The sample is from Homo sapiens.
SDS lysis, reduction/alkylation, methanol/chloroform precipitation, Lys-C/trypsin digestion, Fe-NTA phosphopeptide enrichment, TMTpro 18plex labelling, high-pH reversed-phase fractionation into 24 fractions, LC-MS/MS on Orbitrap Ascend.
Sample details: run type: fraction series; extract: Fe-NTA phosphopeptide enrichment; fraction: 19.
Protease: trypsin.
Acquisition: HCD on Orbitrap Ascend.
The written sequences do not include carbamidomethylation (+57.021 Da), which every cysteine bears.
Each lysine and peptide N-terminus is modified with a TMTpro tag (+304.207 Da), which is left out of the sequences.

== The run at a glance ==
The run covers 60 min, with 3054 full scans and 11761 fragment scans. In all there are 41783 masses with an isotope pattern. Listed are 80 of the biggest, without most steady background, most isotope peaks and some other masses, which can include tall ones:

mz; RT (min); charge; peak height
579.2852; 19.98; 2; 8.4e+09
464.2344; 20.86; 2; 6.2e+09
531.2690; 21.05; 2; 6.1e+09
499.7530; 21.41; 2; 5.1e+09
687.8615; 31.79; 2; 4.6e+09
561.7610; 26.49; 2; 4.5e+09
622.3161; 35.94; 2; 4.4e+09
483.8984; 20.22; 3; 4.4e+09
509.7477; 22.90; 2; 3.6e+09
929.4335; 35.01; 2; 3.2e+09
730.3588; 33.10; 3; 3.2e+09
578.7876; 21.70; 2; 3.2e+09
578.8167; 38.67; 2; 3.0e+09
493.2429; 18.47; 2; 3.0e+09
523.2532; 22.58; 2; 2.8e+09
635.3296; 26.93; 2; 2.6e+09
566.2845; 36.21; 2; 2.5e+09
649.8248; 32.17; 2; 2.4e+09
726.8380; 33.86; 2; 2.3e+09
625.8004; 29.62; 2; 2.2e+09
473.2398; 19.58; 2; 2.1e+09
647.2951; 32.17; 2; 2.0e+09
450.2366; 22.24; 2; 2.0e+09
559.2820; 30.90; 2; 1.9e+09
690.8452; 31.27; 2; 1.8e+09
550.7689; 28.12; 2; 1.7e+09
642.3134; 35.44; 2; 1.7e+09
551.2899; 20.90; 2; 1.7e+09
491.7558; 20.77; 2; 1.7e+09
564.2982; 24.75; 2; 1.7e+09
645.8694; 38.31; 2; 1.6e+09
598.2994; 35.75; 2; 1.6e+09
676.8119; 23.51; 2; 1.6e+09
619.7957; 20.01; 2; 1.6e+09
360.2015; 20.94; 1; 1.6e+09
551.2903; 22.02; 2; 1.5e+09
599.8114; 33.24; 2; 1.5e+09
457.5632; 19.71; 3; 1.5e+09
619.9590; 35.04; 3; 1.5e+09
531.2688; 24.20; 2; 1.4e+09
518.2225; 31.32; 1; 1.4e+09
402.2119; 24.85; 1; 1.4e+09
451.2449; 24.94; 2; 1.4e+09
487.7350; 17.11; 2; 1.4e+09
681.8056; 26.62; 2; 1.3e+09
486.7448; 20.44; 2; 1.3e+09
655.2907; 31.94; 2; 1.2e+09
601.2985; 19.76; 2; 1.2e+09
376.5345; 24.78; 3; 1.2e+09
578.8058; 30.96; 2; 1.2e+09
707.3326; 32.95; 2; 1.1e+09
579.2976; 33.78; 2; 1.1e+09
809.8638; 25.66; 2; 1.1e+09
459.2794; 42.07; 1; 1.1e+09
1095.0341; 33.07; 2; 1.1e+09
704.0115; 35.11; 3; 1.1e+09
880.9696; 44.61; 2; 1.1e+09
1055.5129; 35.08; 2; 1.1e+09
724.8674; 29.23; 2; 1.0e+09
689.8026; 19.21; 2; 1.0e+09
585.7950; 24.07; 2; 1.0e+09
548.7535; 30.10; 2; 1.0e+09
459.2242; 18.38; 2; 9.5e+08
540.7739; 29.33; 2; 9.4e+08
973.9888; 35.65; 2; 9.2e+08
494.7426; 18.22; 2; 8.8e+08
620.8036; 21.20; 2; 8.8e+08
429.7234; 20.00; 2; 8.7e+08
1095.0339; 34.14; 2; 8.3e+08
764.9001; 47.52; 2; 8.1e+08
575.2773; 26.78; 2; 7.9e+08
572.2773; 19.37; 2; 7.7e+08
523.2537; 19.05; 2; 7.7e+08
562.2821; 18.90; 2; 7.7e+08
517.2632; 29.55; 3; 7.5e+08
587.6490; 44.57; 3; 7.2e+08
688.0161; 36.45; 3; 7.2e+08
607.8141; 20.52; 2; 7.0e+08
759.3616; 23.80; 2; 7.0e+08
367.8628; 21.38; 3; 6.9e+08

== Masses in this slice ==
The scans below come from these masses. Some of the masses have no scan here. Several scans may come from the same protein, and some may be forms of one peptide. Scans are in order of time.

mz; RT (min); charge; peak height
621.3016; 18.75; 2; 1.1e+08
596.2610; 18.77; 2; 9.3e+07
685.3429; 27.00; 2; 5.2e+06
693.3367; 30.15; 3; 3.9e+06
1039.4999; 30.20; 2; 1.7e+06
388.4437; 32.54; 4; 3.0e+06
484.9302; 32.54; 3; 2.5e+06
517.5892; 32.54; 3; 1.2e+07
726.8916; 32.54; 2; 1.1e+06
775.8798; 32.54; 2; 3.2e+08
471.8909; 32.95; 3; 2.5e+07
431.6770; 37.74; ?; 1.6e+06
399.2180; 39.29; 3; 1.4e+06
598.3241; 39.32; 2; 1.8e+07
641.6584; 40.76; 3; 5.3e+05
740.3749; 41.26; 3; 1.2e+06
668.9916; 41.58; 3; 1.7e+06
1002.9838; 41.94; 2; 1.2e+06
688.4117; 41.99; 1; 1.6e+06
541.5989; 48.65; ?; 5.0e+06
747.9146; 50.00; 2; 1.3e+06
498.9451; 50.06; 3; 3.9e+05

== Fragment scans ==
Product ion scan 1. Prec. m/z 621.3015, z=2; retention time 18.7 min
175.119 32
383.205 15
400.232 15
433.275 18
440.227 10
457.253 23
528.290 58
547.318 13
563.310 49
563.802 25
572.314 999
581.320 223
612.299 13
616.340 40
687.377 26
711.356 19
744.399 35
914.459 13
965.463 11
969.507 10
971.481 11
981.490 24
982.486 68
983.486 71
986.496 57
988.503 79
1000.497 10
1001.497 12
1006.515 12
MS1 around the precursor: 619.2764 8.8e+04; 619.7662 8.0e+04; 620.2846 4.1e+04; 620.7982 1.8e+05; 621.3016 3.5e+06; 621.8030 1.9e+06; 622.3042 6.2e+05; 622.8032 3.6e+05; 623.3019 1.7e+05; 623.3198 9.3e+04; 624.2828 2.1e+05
Proposed sequence: QNS[+79.9663]AGPQR 99%
Marked peaks:
175.119 y1
383.205 y3-NH3
400.232 y3
433.275 b1
440.227 y4-NH3
457.253 y4
528.290 y5
547.318 b2
572.314 precursor-H3PO4^2+
612.299 precursor-H2O^2+
616.340 b3-H3PO4
687.377 b4-H3PO4
711.356 y7-H3PO4
744.399 b5-H3PO4
969.507 b7-H3PO4

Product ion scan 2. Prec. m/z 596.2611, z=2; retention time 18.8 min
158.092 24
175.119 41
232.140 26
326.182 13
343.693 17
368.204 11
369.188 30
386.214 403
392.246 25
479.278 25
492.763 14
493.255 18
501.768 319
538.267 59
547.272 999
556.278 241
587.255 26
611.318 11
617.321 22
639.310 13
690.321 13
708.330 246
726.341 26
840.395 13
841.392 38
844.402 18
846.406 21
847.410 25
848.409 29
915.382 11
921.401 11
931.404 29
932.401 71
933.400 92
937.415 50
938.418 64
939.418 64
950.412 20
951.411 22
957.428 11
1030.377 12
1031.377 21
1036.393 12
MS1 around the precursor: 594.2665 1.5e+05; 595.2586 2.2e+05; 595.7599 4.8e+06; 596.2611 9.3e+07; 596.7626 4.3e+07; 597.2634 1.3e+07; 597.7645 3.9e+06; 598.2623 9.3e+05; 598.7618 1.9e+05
Proposed sequence: SSCS[+79.9663]PGGR 99%
Marked peaks:
158.092 y1-NH3
175.119 y1
232.140 y2
368.204 y4-H2O
369.188 y4-NH3
386.214 y4
392.246 b1
479.278 b2
547.272 precursor-H3PO4^2+
587.255 precursor-H2O^2+
611.318 a3
639.310 b3
708.330 b4-H3PO4

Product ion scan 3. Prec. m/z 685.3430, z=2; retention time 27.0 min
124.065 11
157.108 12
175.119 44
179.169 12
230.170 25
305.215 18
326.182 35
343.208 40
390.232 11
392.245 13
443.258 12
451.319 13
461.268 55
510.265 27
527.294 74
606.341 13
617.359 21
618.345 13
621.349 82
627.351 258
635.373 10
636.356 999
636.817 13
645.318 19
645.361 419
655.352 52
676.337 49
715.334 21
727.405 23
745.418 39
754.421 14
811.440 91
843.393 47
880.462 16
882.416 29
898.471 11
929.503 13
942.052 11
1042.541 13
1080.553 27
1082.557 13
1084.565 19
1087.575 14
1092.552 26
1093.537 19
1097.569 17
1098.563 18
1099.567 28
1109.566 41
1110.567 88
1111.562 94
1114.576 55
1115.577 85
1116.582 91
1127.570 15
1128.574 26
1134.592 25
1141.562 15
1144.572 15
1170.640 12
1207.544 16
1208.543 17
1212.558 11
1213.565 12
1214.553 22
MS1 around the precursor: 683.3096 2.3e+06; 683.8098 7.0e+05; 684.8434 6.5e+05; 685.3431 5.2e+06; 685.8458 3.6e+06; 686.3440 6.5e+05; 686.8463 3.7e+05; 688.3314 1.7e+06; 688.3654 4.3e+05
Proposed sequence: SS[+79.9663]GVQPSPAR 75% or S[+79.9663]SGVQPSPAR 20%
Same sequence; the site is what is uncertain.
Marked peaks, assuming the first:
157.108 y1-H2O
175.119 y1
305.215 cleaved tag
326.182 y3-NH3
343.208 y3
392.245 b1
461.268 b2-H3PO4
510.265 y5-NH3
527.294 y5
617.359 b4-H3PO4
636.356 precursor-H3PO4^2+
655.352 y6
676.337 precursor-H2O^2+
715.334 b4
745.418 b5-H3PO4
754.421 y7
811.440 y8
843.393 b5
880.462 y9-H3PO4
929.503 b7-H3PO4

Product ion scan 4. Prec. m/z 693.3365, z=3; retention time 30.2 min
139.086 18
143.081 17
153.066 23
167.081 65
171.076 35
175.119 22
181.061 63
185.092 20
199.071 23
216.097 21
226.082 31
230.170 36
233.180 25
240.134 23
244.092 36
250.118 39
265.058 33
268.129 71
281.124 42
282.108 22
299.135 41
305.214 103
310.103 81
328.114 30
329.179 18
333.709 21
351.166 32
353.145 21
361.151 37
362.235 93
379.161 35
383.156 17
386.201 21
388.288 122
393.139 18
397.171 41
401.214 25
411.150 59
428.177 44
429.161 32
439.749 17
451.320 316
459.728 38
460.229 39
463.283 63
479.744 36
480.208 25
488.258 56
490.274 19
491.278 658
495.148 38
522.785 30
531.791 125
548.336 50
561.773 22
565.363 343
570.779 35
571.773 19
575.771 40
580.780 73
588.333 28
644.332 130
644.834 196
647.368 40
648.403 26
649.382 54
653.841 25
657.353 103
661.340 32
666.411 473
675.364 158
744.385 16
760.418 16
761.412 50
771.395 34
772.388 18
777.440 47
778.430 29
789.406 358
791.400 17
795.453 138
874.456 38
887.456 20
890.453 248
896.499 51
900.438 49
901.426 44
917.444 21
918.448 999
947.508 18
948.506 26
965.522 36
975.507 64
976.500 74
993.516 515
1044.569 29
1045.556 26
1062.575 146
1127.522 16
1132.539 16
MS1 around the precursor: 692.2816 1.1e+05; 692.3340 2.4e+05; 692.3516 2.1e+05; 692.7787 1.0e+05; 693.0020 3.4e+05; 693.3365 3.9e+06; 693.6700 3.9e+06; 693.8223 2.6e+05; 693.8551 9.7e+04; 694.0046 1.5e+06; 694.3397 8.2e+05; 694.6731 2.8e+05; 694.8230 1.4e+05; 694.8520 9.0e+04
Proposed sequence: GEPSNEPS[+79.9663]TETNK 95%
Marked peaks:
167.081 int PS-H2O
185.092 int PS
216.097 int TN
226.082 int NE-H2O
244.092 int NE
265.058 int PS[+79.9663]
281.124 int PSN-H2O
299.135 int PSN
305.214 cleaved tag
333.709 y3^2+
362.235 b1
428.177 int EPSN
439.749 y5-H2O^2+
451.320 y1
463.283 a2
491.278 b2
495.148 int EPS[+79.9663]T
531.791 y7-H3PO4^2+
548.336 y2-NH3
565.363 y2
571.773 y7-H2O^2+
580.780 y7^2+
588.333 b3
647.368 a4
648.403 y3-H2O
649.382 y3-NH3
657.353 b4-H2O
666.411 y3
675.364 b4
761.412 a5
771.395 b5-H2O
777.440 y4-H2O
778.430 y4-NH3
789.406 b5
795.453 y4
890.453 a6
896.499 y5
900.438 b6-H2O
901.426 b6-NH3
918.448 b6
965.522 y6-H3PO4
1062.575 y7-H3PO4

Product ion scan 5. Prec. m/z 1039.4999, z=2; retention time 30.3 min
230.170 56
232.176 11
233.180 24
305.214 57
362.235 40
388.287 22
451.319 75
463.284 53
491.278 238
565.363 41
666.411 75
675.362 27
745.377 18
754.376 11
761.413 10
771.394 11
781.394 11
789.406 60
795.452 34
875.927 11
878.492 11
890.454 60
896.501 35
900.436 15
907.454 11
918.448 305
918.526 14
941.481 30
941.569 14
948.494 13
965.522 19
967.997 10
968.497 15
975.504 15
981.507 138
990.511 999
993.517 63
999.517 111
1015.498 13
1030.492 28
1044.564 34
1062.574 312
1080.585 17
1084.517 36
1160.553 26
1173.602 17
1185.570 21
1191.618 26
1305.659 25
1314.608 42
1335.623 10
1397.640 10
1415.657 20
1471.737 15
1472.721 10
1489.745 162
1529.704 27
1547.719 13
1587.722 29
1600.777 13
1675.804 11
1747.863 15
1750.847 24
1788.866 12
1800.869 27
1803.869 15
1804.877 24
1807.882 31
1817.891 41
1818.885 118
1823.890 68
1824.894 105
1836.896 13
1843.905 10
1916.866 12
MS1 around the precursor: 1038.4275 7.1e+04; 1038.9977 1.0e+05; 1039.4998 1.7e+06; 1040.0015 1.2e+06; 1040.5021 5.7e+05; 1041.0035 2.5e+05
Same neutral mass as scan 4, in a different charge state and at about the same time. Recurring here: scan 4's b4, b5, b6, y1, y2, y3, y4 and y5.
Proposed sequence: GEPSNEPS[+79.9663]TETNK 95%
Marked peaks:
305.214 cleaved tag
362.235 b1
451.319 y1
463.284 a2
491.278 b2
565.363 y2
666.411 y3
675.362 b4
745.377 y11-H3PO4^2+
761.413 a5
771.394 b5-H2O
789.406 b5
795.452 y4
878.492 y5-H2O
890.454 a6
896.501 y5
900.436 b6-H2O
918.448 b6
965.522 y6-H3PO4
990.511 precursor-H3PO4^2+
1015.498 b7
1030.492 precursor-H2O^2+
1062.574 y7-H3PO4
1084.517 b8-H3PO4
1160.553 y7
1185.570 b9-H3PO4
1191.618 y8-H3PO4
1305.659 y9-H3PO4
1314.608 b10-H3PO4
1415.657 b11-H3PO4
1489.745 y11-H3PO4
1529.704 b12-H3PO4
1587.722 y11

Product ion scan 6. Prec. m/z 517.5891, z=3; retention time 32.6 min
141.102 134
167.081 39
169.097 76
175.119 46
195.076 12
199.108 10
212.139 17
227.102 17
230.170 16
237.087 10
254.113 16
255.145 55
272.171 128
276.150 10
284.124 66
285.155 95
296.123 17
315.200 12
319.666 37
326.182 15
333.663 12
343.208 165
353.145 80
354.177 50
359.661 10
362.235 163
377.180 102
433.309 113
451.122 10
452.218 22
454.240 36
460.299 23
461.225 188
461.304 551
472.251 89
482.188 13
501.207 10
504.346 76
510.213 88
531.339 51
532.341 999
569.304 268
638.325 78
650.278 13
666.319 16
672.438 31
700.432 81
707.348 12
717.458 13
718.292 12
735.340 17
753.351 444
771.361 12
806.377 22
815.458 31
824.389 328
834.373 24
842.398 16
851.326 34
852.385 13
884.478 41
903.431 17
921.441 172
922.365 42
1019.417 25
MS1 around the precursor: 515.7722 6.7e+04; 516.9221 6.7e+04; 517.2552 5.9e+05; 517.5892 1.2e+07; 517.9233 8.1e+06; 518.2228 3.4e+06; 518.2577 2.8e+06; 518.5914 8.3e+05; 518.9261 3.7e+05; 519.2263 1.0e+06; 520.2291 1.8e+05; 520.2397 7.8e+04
Proposed sequence: GVAPADS[+79.9663]PEAPR 99%
Marked peaks:
141.102 int AP-CO
169.097 int AP
175.119 y1
199.108 int PE-CO
227.102 int PE
255.145 y2-NH3
272.171 y2
276.150 y5-H2O^2+
284.124 int PAD
285.155 y5^2+
319.666 y6-H3PO4^2+
326.182 y3-NH3
343.208 y3
362.235 b1
377.180 y7-H3PO4^2+
433.309 a2
451.122 int PADS[+79.9663]
454.240 y4-H2O
461.225 y9-H3PO4^2+
461.304 b2
472.251 y4
501.207 y9-H2O^2+
504.346 a3
510.213 y9^2+
532.341 b3
569.304 y5
638.325 y6-H3PO4
672.438 a5
700.432 b5
718.292 y6-H2O
753.351 y7-H3PO4
815.458 b6
824.389 y8-H3PO4
851.326 y7
884.478 b7-H3PO4
921.441 y9-H3PO4
922.365 y8
1019.417 y9

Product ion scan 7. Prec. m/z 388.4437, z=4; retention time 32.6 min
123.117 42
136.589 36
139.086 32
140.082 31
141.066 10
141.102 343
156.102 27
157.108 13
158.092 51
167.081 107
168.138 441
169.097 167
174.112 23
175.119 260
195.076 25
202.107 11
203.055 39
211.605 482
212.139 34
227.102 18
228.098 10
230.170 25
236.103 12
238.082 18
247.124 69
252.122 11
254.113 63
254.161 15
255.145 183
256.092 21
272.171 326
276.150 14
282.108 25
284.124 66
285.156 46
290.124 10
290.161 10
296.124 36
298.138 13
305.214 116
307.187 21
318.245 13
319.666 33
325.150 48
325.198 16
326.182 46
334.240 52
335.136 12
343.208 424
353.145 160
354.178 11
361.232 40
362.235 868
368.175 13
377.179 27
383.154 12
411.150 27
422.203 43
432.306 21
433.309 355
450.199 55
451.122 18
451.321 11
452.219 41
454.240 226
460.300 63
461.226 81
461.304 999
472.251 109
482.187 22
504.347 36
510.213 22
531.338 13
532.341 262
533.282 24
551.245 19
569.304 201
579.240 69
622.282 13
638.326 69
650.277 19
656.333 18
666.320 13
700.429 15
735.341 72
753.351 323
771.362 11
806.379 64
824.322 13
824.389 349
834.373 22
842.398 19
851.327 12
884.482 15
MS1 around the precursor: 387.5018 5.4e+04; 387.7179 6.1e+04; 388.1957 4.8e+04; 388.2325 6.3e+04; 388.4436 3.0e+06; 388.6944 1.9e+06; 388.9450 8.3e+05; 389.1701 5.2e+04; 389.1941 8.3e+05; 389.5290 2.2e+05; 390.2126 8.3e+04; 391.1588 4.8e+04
The same neutral mass as scan 6, at another charge and at about the same time. The peaks in common include that scan's y1, y2, y3, y4, y5, y5^2+, y7 and y9^2+.
Proposed sequence: GVAPADS[+79.9663]PEAPR 99%
Marked peaks:
136.589 y2^2+
141.102 int AP-CO
157.108 y1-H2O
158.092 y1-NH3
169.097 int AP
175.119 y1
227.102 int PE
254.161 y2-H2O
255.145 y2-NH3
272.171 y2
276.150 y5-H2O^2+
284.124 int PAD
285.156 y5^2+
298.138 y11^4+
305.214 cleaved tag
319.666 y6-H3PO4^2+
325.198 y3-H2O
326.182 y3-NH3
334.240 a1
343.208 y3
362.235 b1
377.179 y7-H3PO4^2+
433.309 a2
451.122 int PADS[+79.9663]
454.240 y4-H2O
461.226 y9-H3PO4^2+
461.304 b2
472.251 y4
504.347 a3
510.213 y9^2+
532.341 b3
569.304 y5
638.326 y6-H3PO4
700.429 b5
753.351 y7-H3PO4
824.389 y8-H3PO4
851.327 y7
884.482 b7-H3PO4

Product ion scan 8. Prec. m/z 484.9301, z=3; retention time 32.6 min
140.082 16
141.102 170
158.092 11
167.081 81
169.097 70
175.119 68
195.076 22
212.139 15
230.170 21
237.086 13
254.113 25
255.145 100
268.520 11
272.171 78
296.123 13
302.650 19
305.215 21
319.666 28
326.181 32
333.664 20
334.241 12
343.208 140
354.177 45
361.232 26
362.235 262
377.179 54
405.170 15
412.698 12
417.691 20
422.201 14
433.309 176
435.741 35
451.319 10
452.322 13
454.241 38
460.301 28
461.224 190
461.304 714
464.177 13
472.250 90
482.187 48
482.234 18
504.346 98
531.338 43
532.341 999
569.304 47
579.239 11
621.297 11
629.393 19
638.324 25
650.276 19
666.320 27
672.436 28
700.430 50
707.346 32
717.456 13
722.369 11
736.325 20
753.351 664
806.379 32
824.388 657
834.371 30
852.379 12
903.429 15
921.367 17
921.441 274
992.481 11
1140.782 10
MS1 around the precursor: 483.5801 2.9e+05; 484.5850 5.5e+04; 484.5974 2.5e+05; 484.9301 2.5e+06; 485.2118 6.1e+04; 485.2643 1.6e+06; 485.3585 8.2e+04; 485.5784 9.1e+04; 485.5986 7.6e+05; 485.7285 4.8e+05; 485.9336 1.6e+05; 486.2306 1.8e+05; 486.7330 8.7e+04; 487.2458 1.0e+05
Relative to scan 6, the neutral mass is about 97.98 Da lighter. Shared peaks include scan 6's b2, b3, b5, y1, y2, y3, y4 and y5. Moved by the same mass, divided by the ion's charge: scan 6's y7 to 753.351, y8 to 824.388, y9 to 921.441, y9^2+ to 461.224.
Proposed sequence: GVAPADS[-18.0106]PEAPR 90%
Marked peaks:
141.102 int AP-CO
158.092 y1-NH3
167.081 int S[-18.0106]P
169.097 int AP
175.119 y1
255.145 y2-NH3
272.171 y2
296.123 int S[-18.0106]PE
305.215 cleaved tag
319.666 y6^2+
326.181 y3-NH3
334.241 a1
343.208 y3
362.235 b1
377.179 y7^2+
412.698 y8^2+
433.309 a2
454.241 y4-H2O
461.224 y9^2+
461.304 b2
472.250 y4
504.346 a3
532.341 b3
569.304 y5
579.239 int PADS[-18.0106]PE
621.297 y6-NH3
629.393 b4
638.324 y6
672.436 a5
700.430 b5
736.325 y7-NH3
753.351 y7
806.379 y8-H2O
824.388 y8
903.429 y9-H2O
921.441 y9
992.481 y10

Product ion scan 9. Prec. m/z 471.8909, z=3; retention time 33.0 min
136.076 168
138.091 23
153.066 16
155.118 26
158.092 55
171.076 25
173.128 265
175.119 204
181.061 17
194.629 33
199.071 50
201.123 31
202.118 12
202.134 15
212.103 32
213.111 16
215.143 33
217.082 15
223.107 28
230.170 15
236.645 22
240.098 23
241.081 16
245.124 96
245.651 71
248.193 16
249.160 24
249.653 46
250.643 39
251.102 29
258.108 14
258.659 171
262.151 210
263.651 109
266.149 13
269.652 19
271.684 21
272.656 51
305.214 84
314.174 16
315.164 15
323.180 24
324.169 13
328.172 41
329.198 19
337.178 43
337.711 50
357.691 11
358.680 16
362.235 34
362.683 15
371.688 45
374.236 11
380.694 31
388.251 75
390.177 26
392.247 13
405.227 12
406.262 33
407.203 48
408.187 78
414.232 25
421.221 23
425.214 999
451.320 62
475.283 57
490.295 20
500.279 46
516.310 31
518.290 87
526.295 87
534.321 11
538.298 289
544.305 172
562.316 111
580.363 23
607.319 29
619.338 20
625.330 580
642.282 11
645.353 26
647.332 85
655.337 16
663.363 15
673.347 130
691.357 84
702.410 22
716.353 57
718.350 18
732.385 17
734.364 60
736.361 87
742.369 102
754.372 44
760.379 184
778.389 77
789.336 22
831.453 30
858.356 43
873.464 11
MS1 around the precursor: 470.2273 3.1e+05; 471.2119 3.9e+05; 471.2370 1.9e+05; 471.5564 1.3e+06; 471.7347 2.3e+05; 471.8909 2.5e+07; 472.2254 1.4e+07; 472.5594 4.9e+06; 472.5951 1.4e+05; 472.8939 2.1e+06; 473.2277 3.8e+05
Proposed sequence: TS[+79.9663]SESIYSR 60% or TSS[+79.9663]ESIYSR 20% or T[+79.9663]SSESIYSR 15%
Same sequence; the site is what is uncertain.
Marked peaks, assuming the first:
136.076 imm(Y)
158.092 y1-NH3
173.128 int SI-CO
175.119 y1
199.071 int SE-H2O
201.123 int SI
213.111 y3^2+
217.082 int SE
223.107 int YS-CO
245.124 y2-NH3
251.102 int YS
262.151 y2
269.652 y4^2+
305.214 cleaved tag
406.262 b1
407.203 y3-H2O
408.187 y3-NH3
425.214 y3
475.283 b2-H3PO4
538.298 y4
562.316 b3-H3PO4
607.319 y5-H2O
625.330 y5
642.282 b3-H2O
691.357 b4-H3PO4
736.361 y6-H2O
754.372 y6
778.389 b5-H3PO4
789.336 b4
858.356 b5-H2O

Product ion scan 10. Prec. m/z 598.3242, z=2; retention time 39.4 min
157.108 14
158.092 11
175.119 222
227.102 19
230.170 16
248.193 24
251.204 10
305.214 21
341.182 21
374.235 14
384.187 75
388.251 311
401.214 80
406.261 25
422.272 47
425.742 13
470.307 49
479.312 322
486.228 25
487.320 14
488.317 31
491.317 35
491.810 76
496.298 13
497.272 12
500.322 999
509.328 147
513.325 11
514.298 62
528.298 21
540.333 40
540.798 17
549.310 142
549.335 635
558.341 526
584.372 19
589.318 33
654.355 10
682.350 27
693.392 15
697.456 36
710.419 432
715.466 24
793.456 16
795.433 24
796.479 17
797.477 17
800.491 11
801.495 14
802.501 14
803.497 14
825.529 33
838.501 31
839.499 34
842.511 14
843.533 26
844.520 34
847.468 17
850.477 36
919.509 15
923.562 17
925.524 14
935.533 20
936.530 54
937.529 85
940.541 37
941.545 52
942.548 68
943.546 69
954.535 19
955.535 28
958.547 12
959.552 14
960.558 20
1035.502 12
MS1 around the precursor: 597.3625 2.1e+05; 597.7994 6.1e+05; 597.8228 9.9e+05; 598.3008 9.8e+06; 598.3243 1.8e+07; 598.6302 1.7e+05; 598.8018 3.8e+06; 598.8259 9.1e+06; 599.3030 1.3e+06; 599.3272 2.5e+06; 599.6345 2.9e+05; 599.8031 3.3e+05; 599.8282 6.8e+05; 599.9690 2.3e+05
Proposed sequence: T[+79.9663]PVLPER 95%
Marked peaks:
157.108 y1-H2O
158.092 y1-NH3
175.119 y1
305.214 cleaved tag
384.187 y3-NH3
401.214 y3
486.228 b1
497.272 y4-NH3
514.298 y4
549.335 precursor-H3PO4^2+
584.372 b3-H3PO4
589.318 precursor-H2O^2+
654.355 a3
682.350 b3
693.392 y6-NH3
697.456 b4-H3PO4
710.419 y6
795.433 b4

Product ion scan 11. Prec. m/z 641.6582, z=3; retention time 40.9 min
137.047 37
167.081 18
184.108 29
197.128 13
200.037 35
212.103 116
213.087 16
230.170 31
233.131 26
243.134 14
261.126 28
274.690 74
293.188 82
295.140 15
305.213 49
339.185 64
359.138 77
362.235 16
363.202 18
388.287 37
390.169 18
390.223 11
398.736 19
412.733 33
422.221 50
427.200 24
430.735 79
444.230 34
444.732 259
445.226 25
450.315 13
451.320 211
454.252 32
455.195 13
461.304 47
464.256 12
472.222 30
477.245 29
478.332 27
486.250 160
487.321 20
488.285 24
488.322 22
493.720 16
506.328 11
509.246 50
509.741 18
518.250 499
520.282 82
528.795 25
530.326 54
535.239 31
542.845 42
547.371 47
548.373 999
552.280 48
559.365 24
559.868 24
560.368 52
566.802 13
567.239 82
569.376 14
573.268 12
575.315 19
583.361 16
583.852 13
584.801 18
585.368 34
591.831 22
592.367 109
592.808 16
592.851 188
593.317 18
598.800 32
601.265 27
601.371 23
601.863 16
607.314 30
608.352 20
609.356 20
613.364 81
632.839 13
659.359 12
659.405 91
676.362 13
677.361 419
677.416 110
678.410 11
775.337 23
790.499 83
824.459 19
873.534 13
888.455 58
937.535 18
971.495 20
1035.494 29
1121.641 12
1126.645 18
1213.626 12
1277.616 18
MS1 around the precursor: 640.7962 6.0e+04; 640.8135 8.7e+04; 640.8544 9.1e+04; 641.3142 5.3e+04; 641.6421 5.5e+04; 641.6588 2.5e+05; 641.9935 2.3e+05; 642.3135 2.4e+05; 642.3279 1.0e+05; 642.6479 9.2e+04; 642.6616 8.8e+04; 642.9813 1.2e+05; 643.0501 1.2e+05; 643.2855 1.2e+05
Proposed sequence: GVS[+79.9663]M[+15.9949]PNM[+15.9949]LEPK 99%
Marked peaks:
274.690 y2^2+
305.213 cleaved tag
359.138 int M[+15.9949]PN
362.235 b1
390.169 int M[+15.9949]LE
451.320 y1
461.304 b2
472.222 int PNM[+15.9949]L
530.326 b3-H3PO4
548.373 y2
601.265 int PNM[+15.9949]LE
659.405 y3-H2O
677.361 b4-H3PO4
677.416 y3
775.337 b4
790.499 y4
873.534 y5-CH4SO
888.455 b6-H3PO4
937.535 y5
1035.494 b7-H3PO4
1277.616 b9-H3PO4

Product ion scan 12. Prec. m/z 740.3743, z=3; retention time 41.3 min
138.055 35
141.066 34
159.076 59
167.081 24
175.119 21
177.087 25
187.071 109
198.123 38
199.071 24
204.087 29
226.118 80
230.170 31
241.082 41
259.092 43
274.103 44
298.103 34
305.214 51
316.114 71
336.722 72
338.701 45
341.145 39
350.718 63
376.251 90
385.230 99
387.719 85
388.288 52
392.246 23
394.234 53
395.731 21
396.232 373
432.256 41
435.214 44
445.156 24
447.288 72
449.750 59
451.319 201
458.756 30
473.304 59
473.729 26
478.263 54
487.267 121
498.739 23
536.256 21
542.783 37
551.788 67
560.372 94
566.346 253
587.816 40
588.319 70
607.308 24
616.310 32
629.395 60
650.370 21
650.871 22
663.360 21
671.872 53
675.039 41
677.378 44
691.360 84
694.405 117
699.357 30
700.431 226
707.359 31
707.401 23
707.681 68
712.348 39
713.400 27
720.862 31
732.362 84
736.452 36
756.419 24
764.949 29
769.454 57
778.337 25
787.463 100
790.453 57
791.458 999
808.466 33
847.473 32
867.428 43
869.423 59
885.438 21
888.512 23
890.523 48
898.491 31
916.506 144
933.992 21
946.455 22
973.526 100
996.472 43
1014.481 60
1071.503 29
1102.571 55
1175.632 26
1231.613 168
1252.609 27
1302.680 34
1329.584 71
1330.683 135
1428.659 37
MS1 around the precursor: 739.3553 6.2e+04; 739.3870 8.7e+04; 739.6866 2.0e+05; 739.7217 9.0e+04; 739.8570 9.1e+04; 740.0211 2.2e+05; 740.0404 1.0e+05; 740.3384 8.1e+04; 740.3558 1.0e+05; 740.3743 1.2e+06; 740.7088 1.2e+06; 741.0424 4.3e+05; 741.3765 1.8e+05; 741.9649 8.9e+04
Proposed sequence: AALS[+79.9663]ASEGEEVPQDK 99%
Marked peaks:
141.066 int AS-H2O
159.076 int AS
187.071 int EG
198.123 int PQ-CO
226.118 int PQ
241.082 int EE-H2O
259.092 int EE
274.103 int SEG
298.103 int EGE-H2O
305.214 cleaved tag
316.114 int EGE
338.701 y3-H2O^2+
341.145 int PQD
376.251 b1
387.719 y4-NH3^2+
396.232 y4^2+
445.156 int EGEE
447.288 b2
451.319 y1
560.372 b3
566.346 y2
629.395 b4-H3PO4
677.378 y3-NH3
694.405 y3
700.431 b5-H3PO4
787.463 b6-H3PO4
791.458 y4
867.428 b6-H2O
885.438 b6
890.523 y5
916.506 b7-H3PO4
973.526 b8-H3PO4
996.472 b7-H2O
1014.481 b7
1071.503 b8
1102.571 b9-H3PO4
1231.613 b10-H3PO4
1329.584 b10
1330.683 b11-H3PO4
1428.659 b11

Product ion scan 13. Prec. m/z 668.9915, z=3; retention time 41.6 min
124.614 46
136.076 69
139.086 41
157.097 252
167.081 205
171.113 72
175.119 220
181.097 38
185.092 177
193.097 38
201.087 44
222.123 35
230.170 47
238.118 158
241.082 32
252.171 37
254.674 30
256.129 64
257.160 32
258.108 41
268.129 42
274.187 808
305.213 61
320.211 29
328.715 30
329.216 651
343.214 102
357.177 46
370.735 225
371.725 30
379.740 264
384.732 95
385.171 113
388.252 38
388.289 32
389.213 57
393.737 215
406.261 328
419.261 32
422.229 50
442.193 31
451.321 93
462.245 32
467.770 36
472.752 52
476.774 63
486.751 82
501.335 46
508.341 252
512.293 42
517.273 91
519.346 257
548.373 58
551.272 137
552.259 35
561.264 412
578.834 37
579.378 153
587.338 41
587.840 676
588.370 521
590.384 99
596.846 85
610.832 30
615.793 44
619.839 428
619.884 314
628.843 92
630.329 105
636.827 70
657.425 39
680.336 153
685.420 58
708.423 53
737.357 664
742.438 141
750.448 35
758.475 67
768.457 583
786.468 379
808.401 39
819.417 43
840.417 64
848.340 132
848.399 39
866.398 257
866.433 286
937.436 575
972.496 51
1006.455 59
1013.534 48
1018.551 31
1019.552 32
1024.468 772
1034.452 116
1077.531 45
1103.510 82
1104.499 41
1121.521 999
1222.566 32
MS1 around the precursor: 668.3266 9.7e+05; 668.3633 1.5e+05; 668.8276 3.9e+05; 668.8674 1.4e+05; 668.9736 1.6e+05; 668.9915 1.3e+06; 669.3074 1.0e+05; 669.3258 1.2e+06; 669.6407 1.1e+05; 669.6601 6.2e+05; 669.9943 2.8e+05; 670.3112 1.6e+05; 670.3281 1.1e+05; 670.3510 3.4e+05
Proposed sequence: TLS[+79.9663]PTPSAEGYQDVR 99%
Marked peaks:
136.076 imm(Y)
157.097 int PS-CO
167.081 int PS-H2O
175.119 y1
185.092 int PS
201.087 int AE
238.118 int PSA-H2O
256.129 int PSA
257.160 y2-NH3
258.108 int AEG
274.187 y2
305.213 cleaved tag
357.177 int TPSA
385.171 int PSAE
389.213 y3
406.261 b1
442.193 int PSAEG
501.335 b2-H2O
517.273 y4
519.346 b2
552.259 y10-H2O^2+
561.264 y10^2+
588.370 b3-H3PO4
680.336 y5
685.420 b4-H3PO4
737.357 y6
786.468 b5-H3PO4
866.398 y7
866.433 b5-H2O
937.436 y8
1006.455 y9-H2O
1024.468 y9
1103.510 y10-H2O
1104.499 y10-NH3
1121.521 y10
1222.566 y11

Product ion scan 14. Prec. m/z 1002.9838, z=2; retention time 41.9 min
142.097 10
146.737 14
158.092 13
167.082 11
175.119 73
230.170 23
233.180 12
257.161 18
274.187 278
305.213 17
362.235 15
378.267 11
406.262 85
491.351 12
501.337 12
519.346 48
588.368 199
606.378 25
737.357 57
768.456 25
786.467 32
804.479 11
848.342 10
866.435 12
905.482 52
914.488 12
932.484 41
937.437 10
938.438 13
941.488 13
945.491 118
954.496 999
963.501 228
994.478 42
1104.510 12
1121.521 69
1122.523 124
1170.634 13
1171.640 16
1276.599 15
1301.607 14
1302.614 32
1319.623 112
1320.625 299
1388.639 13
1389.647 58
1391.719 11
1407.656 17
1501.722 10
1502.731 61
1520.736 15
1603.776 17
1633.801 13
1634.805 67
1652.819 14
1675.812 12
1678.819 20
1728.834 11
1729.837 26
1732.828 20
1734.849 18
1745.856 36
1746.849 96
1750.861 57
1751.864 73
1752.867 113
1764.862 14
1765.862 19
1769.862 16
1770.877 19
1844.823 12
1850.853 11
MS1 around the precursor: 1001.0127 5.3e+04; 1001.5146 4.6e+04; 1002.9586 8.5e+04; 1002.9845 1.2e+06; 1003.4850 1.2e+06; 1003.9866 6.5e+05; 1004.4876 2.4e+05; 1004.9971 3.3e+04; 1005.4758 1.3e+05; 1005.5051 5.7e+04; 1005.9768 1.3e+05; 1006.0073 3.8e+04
Same neutral mass as scan 13, at another charge and at about the same time. Recurring here: that scan's b1, b2, y1, y2, y6, y8 and y10.
Proposed sequence: TLS[+79.9663]PTPSAEGYQDVR 98%
Marked peaks:
158.092 y1-NH3
175.119 y1
257.161 y2-NH3
274.187 y2
305.213 cleaved tag
378.267 a1
406.262 b1
491.351 a2
501.337 b2-H2O
519.346 b2
588.368 b3-H3PO4
737.357 y6
786.467 b5-H3PO4
866.435 b5-H2O
937.437 y8
994.478 precursor-NH3^2+
1121.521 y10
1170.634 b9-H3PO4
1171.640 b9-H3PO4 isotope
1301.607 y12-H2O
1319.623 y12
1388.639 y13-H3PO4
1501.722 y14-H3PO4
1633.801 b13-H3PO4

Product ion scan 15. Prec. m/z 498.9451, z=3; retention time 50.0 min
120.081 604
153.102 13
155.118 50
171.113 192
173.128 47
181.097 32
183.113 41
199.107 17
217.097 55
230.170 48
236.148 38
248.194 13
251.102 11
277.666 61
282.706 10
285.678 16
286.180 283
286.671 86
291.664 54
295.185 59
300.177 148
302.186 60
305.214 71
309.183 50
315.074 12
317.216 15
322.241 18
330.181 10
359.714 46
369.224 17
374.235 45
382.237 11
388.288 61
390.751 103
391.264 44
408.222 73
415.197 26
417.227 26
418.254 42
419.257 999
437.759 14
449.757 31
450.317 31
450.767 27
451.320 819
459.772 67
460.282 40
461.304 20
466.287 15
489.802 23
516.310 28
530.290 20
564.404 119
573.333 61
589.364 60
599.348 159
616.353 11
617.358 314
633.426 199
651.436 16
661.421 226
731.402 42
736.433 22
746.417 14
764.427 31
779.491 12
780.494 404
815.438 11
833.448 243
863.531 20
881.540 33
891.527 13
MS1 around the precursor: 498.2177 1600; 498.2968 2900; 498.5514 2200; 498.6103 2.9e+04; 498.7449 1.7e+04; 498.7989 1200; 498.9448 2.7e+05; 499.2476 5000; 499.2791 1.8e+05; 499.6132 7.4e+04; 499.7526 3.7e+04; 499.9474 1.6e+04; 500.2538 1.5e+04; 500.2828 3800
Proposed sequence: NPTFS[+79.9663]LK 99%
Marked peaks:
120.081 imm(F)
171.113 int PT-CO
181.097 int PT-H2O
199.107 int PT
282.706 y2^2+
305.214 cleaved tag
315.074 int FS[+79.9663]
317.216 y3-H3PO4^2+
390.751 y4-H3PO4^2+
391.264 a1
419.257 b1
451.320 y1
466.287 precursor-H3PO4^3+
489.802 y6-H3PO4^2+
516.310 b2
564.404 y2
589.364 a3
599.348 b3-H2O
617.358 b3
633.426 y3-H3PO4
731.402 y3
736.433 a4
746.417 b4-H2O
764.427 b4
780.494 y4-H3PO4
833.448 b5-H3PO4
881.540 y5-H3PO4

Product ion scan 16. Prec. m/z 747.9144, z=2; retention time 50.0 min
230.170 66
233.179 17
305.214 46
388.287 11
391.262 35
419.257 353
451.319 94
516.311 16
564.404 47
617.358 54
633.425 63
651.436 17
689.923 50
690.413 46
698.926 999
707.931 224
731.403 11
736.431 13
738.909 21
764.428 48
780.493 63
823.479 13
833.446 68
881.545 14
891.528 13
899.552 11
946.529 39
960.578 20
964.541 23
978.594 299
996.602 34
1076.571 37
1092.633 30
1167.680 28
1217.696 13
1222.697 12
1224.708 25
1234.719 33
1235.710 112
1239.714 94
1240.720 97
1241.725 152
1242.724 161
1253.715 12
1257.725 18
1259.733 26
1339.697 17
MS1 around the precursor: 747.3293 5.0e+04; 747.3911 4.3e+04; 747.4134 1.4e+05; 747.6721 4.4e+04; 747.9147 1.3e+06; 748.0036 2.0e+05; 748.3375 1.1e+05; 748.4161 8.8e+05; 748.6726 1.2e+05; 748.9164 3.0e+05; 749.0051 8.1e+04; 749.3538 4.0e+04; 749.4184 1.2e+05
The same neutral mass as scan 15, at another charge and at about the same time. The peaks in common include that scan's b1, b2, b3, b4, y1, y2 and y3.
Proposed sequence: NPTFS[+79.9663]LK 99%
Marked peaks:
305.214 cleaved tag
391.262 a1
419.257 b1
451.319 y1
516.311 b2
564.404 y2
617.358 b3
633.425 y3-H3PO4
698.926 precursor-H3PO4^2+
731.403 y3
736.431 a4
738.909 precursor-H2O^2+
764.428 b4
780.493 y4-H3PO4
833.446 b5-H3PO4
881.545 y5-H3PO4
946.529 b6-H3PO4
978.594 y6-H3PO4
1076.571 y6

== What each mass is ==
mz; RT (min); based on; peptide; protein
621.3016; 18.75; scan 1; QNS[+79.9663]AGPQR; DAB2IP
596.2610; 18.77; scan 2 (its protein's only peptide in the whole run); SSCS[+79.9663]PGGR; MTHFD1L (rests on one peptide)
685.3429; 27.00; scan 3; SS[+79.9663]GVQPSPAR (site uncertain); DAB2IP
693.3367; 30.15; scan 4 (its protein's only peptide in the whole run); GEPSNEPS[+79.9663]TETNK; SLC39A10 (rests on one peptide)
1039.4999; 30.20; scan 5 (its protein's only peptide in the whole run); GEPSNEPS[+79.9663]TETNK; SLC39A10 (rests on one peptide)
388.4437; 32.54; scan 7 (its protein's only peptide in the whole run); GVAPADS[+79.9663]PEAPR; ANKIB1 (rests on one peptide)
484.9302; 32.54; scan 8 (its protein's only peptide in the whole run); GVAPADS[-18.0106]PEAPR; ANKIB1 (rests on one peptide)
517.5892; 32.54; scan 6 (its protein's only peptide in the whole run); GVAPADS[+79.9663]PEAPR; ANKIB1 (rests on one peptide)
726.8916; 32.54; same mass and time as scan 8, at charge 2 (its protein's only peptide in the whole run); GVAPADS[-18.0106]PEAPR; ANKIB1 (rests on one peptide)
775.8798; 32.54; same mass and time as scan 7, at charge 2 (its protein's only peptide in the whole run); GVAPADS[+79.9663]PEAPR; ANKIB1 (rests on one peptide)
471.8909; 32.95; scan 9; TS[+79.9663]SESIYSR (site uncertain); ABLIM1
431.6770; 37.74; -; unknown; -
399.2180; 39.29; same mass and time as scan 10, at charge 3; T[+79.9663]PVLPER; GPR158
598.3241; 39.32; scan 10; T[+79.9663]PVLPER; GPR158
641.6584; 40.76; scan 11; GVS[+79.9663]M[+15.9949]PNM[+15.9949]LEPK; ABLIM1
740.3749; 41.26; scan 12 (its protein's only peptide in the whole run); AALS[+79.9663]ASEGEEVPQDK; AIFM1 (rests on one peptide)
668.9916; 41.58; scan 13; TLS[+79.9663]PTPSAEGYQDVR; ABLIM1
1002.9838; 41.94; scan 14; TLS[+79.9663]PTPSAEGYQDVR; ABLIM1
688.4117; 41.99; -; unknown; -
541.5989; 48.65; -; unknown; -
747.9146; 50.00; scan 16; NPTFS[+79.9663]LK; GPR158
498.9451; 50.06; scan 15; NPTFS[+79.9663]LK; GPR158

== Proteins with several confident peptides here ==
- Scans 1 and 3: 2 peptides of Disabled homolog 2-interacting protein (DAB2IP, Q5VWQ8). These scans cover residues 716-725 and 908-915 of its 1189 residues.
- Scans 9, 11, 13 and 14: 3 peptides of Actin-binding LIM protein 1 (ABLIM1, O14639). These scans cover residues 351-359, 429-443 and 704-714 of its 778 residues.
- Scans 10, 15 and 16: 2 peptides of Metabotropic glycine receptor (GPR158, Q5T848). These scans cover residues 1039-1045 and 1092-1098 of its 1215 residues.